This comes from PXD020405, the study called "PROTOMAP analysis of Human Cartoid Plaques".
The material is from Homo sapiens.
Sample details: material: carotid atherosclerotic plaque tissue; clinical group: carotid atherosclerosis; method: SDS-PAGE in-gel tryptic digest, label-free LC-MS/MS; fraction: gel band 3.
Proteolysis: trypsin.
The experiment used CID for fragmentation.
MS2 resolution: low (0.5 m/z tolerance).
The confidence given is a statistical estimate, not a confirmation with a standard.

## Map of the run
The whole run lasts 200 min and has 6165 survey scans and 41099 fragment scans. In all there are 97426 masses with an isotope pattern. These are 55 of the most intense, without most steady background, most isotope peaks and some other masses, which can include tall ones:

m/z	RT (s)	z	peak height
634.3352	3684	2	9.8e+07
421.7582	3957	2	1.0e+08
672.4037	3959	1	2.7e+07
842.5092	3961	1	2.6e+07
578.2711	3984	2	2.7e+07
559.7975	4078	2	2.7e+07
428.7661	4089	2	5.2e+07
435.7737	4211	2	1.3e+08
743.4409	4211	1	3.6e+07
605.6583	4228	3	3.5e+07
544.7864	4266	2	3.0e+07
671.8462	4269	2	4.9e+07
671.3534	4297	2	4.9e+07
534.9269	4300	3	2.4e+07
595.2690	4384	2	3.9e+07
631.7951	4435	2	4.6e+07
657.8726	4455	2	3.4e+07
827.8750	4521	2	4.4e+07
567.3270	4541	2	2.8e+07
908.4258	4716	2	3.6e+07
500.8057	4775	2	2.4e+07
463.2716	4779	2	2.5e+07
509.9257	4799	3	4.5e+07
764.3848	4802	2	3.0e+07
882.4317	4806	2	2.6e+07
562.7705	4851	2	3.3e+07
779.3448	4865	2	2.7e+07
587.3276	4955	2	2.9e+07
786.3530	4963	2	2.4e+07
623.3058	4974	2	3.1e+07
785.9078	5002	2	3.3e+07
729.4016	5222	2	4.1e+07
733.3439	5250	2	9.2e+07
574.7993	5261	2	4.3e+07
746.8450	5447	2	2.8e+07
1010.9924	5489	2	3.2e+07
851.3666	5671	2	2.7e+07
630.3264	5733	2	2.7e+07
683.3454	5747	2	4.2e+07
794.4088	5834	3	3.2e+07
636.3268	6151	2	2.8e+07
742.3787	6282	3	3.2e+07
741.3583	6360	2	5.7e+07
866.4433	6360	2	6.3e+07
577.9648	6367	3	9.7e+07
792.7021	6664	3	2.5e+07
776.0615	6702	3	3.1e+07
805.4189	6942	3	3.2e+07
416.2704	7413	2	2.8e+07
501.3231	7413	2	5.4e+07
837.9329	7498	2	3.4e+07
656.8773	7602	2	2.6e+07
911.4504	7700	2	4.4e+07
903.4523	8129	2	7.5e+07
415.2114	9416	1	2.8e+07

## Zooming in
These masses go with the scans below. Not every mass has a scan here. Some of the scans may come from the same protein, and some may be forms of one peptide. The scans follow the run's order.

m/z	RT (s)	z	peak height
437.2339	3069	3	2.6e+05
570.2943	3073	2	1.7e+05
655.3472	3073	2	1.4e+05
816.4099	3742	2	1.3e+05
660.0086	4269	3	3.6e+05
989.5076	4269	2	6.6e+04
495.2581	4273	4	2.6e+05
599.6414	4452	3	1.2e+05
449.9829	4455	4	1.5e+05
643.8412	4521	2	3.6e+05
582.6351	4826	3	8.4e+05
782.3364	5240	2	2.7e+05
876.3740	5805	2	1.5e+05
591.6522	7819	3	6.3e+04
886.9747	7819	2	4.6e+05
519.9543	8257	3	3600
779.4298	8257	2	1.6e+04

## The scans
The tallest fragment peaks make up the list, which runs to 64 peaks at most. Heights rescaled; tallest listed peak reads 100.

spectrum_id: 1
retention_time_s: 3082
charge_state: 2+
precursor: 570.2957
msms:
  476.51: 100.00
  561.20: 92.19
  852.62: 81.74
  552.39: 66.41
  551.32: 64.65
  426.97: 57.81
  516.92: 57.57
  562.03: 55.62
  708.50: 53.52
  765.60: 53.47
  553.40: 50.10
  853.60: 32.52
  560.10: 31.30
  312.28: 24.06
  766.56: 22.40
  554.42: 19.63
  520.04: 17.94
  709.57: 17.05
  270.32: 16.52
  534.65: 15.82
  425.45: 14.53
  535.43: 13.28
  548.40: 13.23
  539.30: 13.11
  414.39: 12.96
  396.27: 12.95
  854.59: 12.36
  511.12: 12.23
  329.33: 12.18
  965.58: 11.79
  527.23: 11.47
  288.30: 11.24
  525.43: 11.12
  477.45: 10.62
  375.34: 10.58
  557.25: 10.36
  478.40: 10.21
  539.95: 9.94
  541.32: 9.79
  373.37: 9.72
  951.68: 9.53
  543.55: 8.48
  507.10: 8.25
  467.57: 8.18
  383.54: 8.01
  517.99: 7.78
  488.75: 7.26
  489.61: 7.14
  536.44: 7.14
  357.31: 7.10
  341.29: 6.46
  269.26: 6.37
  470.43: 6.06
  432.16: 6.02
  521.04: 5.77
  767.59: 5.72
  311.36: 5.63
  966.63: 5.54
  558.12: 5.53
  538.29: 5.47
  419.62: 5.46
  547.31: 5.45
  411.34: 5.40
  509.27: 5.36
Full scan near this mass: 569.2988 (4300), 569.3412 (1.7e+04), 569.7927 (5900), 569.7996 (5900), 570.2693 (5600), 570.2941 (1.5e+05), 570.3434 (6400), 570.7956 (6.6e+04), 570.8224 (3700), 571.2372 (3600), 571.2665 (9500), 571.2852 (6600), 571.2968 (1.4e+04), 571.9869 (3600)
Call: TSVSGPGEHLR, probability 99%
Fragment annotation: 476.51: y9(2+); 561.20: p-H2O(2+); 852.62: y8; 426.97: y8(2+) or b9(2+); 708.50: y6; 765.60: y7; 853.60: y8 13C; 766.56: y7 13C; 554.42: y4; 520.04: y10(2+); 709.57: y6 13C; 270.32: b3-H2O or y2-H2O; 425.45: y3; 414.39: b5-H2O; 965.58: b10; 288.30: b3 or y2; 375.34: b4; 951.68: y9; 383.54: y7(2+); 357.31: b4-H2O; 966.63: b10 13C

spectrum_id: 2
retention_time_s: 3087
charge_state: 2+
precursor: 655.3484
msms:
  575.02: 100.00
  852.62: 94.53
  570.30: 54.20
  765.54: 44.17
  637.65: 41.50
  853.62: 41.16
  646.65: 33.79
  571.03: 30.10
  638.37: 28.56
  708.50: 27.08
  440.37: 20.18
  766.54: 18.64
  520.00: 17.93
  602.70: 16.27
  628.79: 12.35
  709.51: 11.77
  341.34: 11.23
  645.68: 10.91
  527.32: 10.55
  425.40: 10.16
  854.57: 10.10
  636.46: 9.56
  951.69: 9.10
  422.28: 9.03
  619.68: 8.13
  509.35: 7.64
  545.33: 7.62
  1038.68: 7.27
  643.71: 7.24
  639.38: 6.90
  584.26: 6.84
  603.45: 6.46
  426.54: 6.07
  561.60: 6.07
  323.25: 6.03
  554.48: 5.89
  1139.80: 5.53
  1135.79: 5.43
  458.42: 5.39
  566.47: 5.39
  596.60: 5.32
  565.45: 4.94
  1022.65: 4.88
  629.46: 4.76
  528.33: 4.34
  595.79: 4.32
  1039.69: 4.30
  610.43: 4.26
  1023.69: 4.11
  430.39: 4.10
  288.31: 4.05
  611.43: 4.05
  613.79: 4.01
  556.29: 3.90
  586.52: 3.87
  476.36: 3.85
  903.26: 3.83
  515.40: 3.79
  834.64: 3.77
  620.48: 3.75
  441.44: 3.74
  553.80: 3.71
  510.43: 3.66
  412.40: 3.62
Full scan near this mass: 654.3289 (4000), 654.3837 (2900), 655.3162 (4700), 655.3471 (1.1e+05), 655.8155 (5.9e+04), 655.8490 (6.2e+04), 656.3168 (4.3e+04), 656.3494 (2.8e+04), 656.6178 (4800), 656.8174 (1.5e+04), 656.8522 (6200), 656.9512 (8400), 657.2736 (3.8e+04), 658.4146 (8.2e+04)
Compared with scan 1, the neutral mass is about 170.11 Da heavier. The two peak together, so the shorter may have broken off the longer in the ion source. Recurring here: scan 1's y3, y4, y6, y7, y8, y9, y9(2+) and y10(2+). Shifted by that mass: scan 1's b4 to 545.33 (b6 here), b10 to 1135.79 (b12 here).
Call: AVTSVSGPGEHLR, probability 99%
Fragment annotation: 852.62: y8; 570.30: y11(2+); 765.54: y7; 853.62: y8 13C; 646.65: p-H2O(2+); 708.50: y6; 440.37: b5-H2O; 766.54: y7 13C; 520.00: y10(2+); 709.51: y6 13C; 341.34: b4-H2O; 425.40: y3; 951.69: y9; 545.33: b6; 1038.68: y10; 554.48: y4; 1139.80: y11; 1135.79: b12; 458.42: b5; 1022.65: b11; 1039.69: y10 13C; 430.39: a5; 288.31: y2; 476.36: y9(2+); 834.64: y8-H2O; 441.44: b5-H2O 13C

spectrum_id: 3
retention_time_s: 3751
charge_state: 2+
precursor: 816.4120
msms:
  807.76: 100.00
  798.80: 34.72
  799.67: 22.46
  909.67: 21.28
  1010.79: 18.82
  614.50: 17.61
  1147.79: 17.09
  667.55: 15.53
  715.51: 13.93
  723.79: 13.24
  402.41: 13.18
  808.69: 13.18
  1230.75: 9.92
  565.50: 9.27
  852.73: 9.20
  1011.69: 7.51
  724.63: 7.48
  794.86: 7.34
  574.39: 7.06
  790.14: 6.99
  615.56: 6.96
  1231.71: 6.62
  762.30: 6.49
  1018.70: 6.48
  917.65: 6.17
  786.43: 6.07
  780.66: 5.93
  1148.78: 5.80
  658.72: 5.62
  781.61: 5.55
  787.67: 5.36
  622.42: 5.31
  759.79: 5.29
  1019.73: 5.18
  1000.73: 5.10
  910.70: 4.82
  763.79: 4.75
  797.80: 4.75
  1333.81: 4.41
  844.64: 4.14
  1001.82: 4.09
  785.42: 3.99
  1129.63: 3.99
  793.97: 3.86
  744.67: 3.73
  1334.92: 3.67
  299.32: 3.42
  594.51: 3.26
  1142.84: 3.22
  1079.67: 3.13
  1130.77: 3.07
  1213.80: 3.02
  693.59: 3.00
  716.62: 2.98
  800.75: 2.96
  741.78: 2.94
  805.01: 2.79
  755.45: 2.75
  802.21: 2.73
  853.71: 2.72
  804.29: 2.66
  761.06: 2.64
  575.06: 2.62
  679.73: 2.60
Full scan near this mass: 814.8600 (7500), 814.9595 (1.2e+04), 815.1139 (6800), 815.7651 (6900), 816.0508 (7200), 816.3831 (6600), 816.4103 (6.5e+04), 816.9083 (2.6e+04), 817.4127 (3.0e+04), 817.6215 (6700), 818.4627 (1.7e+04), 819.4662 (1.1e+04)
Call: NALWHTGHTPDQVR, probability 90%
Fragment annotation: 807.76: p-H2O(2+); 909.67: y8; 1010.79: y9; 614.50: y5; 1147.79: y10; 667.55: y11(2+); 715.51: y6; 402.41: y3; 1230.75: b11; 565.50: y10-H2O(2+); 852.73: y7; 1011.69: y9 13C; 615.56: y5 13C; 1231.71: b11 13C; 1018.70: b9; 917.65: b8; 780.66: b7; 1148.78: y10 13C; 622.42: b5; 1019.73: b9 13C; 1000.73: b9-H2O; 910.70: y8 13C; 1333.81: y11; 1001.82: b9-H2O 13C; 1334.92: y11 13C; 299.32: b3; 594.51: a5; 1213.80: b11-NH3; 716.62: y6 13C; 853.71: y7 13C

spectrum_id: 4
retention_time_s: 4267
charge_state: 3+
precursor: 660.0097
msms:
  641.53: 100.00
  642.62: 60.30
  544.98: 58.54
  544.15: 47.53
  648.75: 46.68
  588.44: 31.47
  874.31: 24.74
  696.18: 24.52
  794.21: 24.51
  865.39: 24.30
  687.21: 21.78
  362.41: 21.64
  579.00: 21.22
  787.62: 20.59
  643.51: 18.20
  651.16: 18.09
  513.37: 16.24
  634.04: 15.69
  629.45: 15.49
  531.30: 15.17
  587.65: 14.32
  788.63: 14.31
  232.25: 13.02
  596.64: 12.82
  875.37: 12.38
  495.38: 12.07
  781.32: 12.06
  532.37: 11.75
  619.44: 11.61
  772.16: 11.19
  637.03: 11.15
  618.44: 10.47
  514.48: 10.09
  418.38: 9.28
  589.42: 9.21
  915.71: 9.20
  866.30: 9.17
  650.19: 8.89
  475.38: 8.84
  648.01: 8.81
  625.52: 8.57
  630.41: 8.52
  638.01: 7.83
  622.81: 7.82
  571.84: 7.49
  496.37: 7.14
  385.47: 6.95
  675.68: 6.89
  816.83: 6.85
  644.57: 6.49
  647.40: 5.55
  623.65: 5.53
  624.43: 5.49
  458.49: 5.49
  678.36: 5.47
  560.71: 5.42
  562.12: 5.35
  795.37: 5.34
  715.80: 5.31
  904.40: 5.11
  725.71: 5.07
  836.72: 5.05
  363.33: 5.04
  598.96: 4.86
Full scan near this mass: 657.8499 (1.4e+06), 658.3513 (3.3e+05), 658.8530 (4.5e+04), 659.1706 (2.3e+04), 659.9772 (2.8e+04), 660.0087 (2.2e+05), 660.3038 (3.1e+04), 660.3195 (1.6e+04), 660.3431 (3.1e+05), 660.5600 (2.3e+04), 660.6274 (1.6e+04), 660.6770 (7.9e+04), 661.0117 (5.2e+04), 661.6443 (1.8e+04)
Call: EDGKVHAVNLQQAGLADGR, probability 99%
Fragment annotation: 544.98: b16(3+); 588.44: y6; 874.31: b17(2+); 696.18: b13(2+); 579.00: y17(3+); 787.62: y8; 513.37: y5-H2O; 531.30: y5; 232.25: y2; 596.64: b11(2+); 781.32: b15(2+); 772.16: b15-H2O(2+); 418.38: y4; 589.42: y6 13C; 915.71: y9; 571.84: y11(2+); 816.83: b16(2+); 458.49: y9(2+); 725.71: y14(2+); 836.72: b8

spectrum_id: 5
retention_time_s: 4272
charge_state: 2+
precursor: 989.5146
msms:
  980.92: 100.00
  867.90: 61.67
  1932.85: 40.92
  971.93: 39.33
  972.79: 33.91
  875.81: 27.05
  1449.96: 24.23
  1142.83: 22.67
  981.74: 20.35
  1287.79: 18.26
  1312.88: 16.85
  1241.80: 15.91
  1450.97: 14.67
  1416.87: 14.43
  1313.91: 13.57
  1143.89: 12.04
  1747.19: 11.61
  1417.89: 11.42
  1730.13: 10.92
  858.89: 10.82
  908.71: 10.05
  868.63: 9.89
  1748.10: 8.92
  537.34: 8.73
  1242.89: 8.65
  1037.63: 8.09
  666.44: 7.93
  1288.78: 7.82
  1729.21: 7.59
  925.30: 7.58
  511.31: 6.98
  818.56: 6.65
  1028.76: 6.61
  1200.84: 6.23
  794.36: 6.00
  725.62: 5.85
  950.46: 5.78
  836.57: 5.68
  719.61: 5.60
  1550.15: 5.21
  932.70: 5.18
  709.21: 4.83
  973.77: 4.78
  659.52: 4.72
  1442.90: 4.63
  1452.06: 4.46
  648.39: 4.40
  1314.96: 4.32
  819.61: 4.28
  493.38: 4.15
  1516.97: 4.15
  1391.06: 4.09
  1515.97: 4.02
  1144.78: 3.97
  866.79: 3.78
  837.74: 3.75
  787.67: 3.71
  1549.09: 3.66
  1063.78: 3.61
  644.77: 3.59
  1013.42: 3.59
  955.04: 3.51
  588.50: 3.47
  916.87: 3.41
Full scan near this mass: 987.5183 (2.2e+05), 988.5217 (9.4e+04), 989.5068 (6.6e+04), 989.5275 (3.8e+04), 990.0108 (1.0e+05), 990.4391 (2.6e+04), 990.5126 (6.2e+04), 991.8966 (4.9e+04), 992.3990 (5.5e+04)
The same neutral mass as scan 4, in a different charge state and at about the same time. Recurring here: that scan's b8, y6, y8 and y14(2+).
Call: EDGKVHAVNLQQAGLADGR, probability 99%
Fragment annotation: 980.92: p-H2O(2+); 867.90: y17(2+); 1449.96: y14; 1142.83: y11; 1312.88: y13; 1241.80: y12; 1450.97: y14 13C; 1313.91: y13 13C; 1143.89: y11 13C; 1747.19: b17; 1730.13: b17-NH3; 858.89: y17-H2O(2+); 1748.10: b17 13C; 1242.89: y12 13C; 666.44: b6; 925.30: y18(2+); 511.31: b5-H2O; 818.56: b8-H2O; 1028.76: y10; 725.62: y14(2+); 836.57: b8; 719.61: b7-H2O; 932.70: b9-H2O; 659.52: y7; 648.39: b6-H2O; 1391.06: b13; 837.74: b8 13C; 787.67: y8; 1549.09: y15; 1063.78: b10; 588.50: y6

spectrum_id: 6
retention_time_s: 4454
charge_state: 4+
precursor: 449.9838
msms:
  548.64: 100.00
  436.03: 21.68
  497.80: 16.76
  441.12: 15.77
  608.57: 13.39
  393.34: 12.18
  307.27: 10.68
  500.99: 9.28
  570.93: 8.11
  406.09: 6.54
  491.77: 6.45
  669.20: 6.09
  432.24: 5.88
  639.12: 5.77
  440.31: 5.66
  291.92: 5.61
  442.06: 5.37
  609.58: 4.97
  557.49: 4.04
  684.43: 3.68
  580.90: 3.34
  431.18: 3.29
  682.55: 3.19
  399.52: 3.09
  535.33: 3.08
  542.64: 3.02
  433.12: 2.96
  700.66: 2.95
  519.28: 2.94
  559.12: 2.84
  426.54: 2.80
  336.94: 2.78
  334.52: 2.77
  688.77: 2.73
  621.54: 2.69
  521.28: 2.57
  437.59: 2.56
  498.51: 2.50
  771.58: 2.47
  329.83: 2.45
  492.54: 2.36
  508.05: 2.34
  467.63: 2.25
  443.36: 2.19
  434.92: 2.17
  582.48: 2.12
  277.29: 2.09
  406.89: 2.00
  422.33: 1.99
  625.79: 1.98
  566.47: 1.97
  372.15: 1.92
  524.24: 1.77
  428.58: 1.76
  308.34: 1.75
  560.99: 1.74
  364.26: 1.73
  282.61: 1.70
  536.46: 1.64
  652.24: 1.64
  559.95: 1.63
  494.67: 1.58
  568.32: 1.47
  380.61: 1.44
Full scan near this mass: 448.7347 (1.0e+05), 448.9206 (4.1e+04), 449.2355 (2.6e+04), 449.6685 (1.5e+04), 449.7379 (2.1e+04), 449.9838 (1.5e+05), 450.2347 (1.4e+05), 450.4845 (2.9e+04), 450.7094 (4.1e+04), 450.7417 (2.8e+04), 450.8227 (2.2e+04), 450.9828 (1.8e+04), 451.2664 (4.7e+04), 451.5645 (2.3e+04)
Call: GPSRPSPALHLYVDC[Carbamidomethyl]K, probability 99%
Fragment annotation: 548.64: y14(3+) or b11-H2O(2+); 497.80: b14(3+); 608.57: y10(2+); 307.27: y2; 500.99: b10(2+); 684.43: y5; 521.28: y4

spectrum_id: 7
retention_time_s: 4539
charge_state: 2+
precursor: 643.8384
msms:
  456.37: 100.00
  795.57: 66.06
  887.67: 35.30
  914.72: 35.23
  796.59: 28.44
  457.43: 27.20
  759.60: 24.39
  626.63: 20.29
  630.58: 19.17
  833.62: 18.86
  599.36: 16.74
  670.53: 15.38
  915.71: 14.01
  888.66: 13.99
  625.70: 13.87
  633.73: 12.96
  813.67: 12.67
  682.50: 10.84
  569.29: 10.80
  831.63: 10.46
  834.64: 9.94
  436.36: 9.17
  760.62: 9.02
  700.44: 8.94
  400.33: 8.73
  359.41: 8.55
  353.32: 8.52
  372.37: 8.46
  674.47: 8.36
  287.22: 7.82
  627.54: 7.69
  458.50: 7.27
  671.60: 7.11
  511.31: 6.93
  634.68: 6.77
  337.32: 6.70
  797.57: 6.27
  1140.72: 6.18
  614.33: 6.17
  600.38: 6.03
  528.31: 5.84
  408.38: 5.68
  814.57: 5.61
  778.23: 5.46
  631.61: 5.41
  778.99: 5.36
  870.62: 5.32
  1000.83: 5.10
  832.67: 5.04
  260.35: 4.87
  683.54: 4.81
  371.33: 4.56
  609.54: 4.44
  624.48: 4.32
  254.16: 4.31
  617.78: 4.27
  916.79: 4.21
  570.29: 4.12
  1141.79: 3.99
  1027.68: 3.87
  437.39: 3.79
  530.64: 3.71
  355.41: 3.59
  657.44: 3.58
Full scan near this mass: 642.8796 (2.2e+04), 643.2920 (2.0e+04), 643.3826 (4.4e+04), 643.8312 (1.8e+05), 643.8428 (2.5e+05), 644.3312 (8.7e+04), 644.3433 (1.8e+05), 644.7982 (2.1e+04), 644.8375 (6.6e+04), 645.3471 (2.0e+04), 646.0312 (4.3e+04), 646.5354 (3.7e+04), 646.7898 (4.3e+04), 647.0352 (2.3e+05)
Call: DGNIQEGDVVLK, probability 70%
Fragment annotation: 887.67: y8; 759.60: y7; 630.58: y6; 888.66: y8 13C; 760.62: y7 13C; 400.33: b4; 359.41: y3; 372.37: a4; 287.22: b3; 511.31: b5-NH3; 1140.72: b11; 528.31: b5; 631.61: y6 13C; 870.62: y8-NH3; 1000.83: y9; 260.35: y2; 1141.79: b11 13C; 1027.68: b10; 657.44: b6

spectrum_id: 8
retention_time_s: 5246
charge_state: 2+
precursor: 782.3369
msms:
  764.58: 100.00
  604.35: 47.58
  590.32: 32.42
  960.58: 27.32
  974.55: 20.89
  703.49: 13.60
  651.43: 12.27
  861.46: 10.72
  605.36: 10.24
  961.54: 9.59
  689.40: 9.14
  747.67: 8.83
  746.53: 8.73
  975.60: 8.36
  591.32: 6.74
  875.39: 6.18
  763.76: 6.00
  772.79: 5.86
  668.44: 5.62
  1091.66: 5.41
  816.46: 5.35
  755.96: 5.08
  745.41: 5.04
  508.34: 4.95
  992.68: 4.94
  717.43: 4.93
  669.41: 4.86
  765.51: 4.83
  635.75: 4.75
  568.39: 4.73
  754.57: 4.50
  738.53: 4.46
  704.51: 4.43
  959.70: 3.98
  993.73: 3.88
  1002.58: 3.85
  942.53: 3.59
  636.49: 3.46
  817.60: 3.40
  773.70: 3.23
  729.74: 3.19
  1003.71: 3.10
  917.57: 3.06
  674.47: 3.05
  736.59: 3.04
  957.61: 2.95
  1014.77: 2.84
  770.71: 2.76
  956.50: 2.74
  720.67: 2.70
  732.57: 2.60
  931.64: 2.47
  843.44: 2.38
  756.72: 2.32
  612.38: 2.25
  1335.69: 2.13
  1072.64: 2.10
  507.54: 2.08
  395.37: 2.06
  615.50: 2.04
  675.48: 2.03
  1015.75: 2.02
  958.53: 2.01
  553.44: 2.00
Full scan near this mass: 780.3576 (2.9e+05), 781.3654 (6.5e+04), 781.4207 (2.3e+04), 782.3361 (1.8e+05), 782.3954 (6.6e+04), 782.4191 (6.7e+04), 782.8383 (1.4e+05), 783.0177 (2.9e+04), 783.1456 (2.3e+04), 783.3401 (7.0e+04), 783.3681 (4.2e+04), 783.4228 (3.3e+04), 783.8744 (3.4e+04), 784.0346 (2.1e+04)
Call: DIDEC[Propionamide]DIVPDAC[Carbamidomethyl]K, probability 40%
Fragment annotation: 590.32: y5; 974.55: b8; 689.40: y6; 975.60: b8 13C; 591.32: y5 13C; 875.39: b7; 1091.66: y9; 917.57: y8; 956.50: b8-H2O; 1335.69: y11

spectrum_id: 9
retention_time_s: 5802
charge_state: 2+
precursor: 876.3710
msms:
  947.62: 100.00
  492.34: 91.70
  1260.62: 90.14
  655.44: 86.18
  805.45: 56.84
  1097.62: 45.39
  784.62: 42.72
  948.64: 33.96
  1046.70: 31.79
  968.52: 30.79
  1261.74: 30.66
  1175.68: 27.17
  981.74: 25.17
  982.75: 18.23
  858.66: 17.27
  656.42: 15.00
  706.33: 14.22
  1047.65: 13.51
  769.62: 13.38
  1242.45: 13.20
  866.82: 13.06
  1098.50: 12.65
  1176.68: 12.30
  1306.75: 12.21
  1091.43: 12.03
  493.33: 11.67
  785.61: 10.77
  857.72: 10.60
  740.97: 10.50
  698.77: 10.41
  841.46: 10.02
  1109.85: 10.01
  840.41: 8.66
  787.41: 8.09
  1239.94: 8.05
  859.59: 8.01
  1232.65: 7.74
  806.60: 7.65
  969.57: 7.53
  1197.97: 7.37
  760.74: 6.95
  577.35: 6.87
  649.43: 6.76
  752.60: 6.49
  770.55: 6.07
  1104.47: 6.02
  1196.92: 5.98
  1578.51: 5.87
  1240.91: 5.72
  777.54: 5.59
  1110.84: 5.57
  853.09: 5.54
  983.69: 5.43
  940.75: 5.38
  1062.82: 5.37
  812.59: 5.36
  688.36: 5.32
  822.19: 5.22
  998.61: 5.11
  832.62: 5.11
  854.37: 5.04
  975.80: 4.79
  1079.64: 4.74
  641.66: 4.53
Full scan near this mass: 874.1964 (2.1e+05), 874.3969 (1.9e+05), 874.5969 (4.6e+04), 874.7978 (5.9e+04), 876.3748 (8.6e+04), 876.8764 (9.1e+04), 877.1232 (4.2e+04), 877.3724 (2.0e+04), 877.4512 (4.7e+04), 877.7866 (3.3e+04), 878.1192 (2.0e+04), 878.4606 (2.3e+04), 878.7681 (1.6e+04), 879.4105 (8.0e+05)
Call: unidentified

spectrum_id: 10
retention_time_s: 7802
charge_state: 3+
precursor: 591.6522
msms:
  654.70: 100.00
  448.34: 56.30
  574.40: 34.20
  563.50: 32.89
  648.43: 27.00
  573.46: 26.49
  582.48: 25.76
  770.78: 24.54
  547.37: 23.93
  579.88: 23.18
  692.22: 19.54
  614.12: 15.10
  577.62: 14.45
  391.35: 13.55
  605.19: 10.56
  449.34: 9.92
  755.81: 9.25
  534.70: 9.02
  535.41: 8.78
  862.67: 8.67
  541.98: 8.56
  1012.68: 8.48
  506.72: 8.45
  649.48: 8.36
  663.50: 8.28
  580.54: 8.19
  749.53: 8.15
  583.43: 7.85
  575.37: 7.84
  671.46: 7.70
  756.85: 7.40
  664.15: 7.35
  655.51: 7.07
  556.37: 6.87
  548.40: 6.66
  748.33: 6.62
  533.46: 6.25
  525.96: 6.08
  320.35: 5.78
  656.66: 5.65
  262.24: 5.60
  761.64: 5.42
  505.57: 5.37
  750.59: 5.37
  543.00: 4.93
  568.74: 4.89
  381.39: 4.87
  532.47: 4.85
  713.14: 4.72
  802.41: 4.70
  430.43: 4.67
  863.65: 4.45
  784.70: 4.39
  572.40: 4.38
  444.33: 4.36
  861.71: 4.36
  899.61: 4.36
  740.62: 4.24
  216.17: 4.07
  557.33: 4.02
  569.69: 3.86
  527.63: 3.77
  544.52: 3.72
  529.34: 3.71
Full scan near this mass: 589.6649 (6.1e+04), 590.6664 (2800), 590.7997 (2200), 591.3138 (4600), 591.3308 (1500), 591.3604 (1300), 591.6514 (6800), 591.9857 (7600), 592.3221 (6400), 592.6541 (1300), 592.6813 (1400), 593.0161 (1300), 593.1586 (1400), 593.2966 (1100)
Call: SQDLQVIDLLTVGESR, probability 99%
Fragment annotation: 654.70: b12-H2O(2+); 448.34: y4; 563.50: b10(2+); 648.43: y6; 547.37: y5; 692.22: b13(2+); 614.12: b11(2+); 391.35: y3; 605.19: b11-H2O(2+); 449.34: y4 13C; 1012.68: b9; 506.72: b9(2+); 649.48: y6 13C; 663.50: b12(2+); 671.46: b6; 548.40: y5 13C; 262.24: y2; 761.64: y7; 381.39: y7(2+); 572.40: b5; 444.33: b4; 899.61: b8; 216.17: b2; 529.34: y5-H2O

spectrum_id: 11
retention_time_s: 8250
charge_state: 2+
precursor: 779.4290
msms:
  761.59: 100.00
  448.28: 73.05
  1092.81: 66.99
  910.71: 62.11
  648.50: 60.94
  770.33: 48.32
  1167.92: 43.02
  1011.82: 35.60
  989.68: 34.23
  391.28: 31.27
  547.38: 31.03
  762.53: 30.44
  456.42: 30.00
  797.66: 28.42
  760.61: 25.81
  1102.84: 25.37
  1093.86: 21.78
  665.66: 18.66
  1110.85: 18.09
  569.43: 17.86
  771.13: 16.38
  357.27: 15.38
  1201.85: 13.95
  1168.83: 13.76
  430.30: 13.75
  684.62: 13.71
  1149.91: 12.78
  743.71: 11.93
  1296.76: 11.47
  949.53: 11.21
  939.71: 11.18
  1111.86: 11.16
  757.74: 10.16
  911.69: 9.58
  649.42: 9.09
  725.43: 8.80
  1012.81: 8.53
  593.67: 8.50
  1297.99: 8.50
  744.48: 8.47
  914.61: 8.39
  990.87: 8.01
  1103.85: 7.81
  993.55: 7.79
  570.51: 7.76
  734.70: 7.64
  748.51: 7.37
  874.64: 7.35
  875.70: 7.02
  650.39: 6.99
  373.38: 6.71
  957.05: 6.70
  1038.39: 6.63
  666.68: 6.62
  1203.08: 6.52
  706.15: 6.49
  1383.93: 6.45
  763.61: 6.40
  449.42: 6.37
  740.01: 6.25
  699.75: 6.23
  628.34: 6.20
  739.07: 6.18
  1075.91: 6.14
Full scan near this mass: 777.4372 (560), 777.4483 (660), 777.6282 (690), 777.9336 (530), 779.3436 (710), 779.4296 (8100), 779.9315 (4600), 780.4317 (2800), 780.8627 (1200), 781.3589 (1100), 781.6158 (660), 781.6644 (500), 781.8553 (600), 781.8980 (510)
Against scan 10, this peptide measures about 215.09 Da lighter. The peaks in common include that scan's y3, y4, y5, y6 and y7. Moved by the same mass: scan 10's b5 to 357.27 (b3 here), b6 to 456.42 (b4 here), b8 to 684.62 (b6 here), b9 to 797.66 (b7 here).
Call: DLQVIDLLTVGESR, probability 99%
Fragment annotation: 761.59: y7; 448.28: y4; 1092.81: b10-H2O; 910.71: b8; 648.50: y6; 770.33: p-H2O(2+); 1167.92: b11; 1011.82: b9; 989.68: y9; 391.28: y3; 547.38: y5; 762.53: y7 13C; 456.42: b4; 797.66: b7; 1102.84: y10; 665.66: y12(2+); 1110.85: b10; 569.43: b5; 357.27: b3; 1201.85: y11; 1168.83: b11 13C; 430.30: y4-H2O; 684.62: b6; 1149.91: b11-H2O; 1296.76: b12; 1111.86: b10 13C; 911.69: b8 13C; 649.42: y6 13C; 1012.81: b9 13C; 990.87: y9 13C; 1103.85: y10 13C; 993.55: b9-H2O; 570.51: b5 13C; 874.64: y8; 373.38: y3-H2O; 1383.93: b13; 449.42: y4 13C

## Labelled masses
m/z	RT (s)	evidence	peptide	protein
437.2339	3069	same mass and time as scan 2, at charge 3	AVTSVSGPGEHLR	THBS3
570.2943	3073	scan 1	TSVSGPGEHLR	THBS3
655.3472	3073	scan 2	AVTSVSGPGEHLR	THBS3
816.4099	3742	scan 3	NALWHTGHTPDQVR	THBS3
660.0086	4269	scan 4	EDGKVHAVNLQQAGLADGR	THBS3
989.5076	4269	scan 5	EDGKVHAVNLQQAGLADGR	THBS3
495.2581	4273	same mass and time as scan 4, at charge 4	EDGKVHAVNLQQAGLADGR	THBS3
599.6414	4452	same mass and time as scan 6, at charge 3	GPSRPSPALHLYVDC[Carbamidomethyl]K	THBS3
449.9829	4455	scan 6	GPSRPSPALHLYVDC[Carbamidomethyl]K	THBS3
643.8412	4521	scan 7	DGNIQEGDVVLK (uncertain)	TJP1, if the peptide is right
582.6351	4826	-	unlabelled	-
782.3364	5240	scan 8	DIDEC[Propionamide]DIVPDAC[Carbamidomethyl]K (only a guess)	EFEMP1, if the peptide is right
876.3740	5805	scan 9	unlabelled	-
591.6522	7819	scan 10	SQDLQVIDLLTVGESR	THBS3
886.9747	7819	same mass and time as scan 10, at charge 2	SQDLQVIDLLTVGESR	THBS3
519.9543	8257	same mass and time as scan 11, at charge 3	DLQVIDLLTVGESR	THBS3
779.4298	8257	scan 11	DLQVIDLLTVGESR	THBS3

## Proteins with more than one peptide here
- Scans 1, 2, 3, 4, 5, 6, 10 and 11: 7 peptides of Thrombospondin-3 (THBS3, P49746). These scans cover residues 22-37, 103-121, 131-146 and 834-860 of its 956 residues.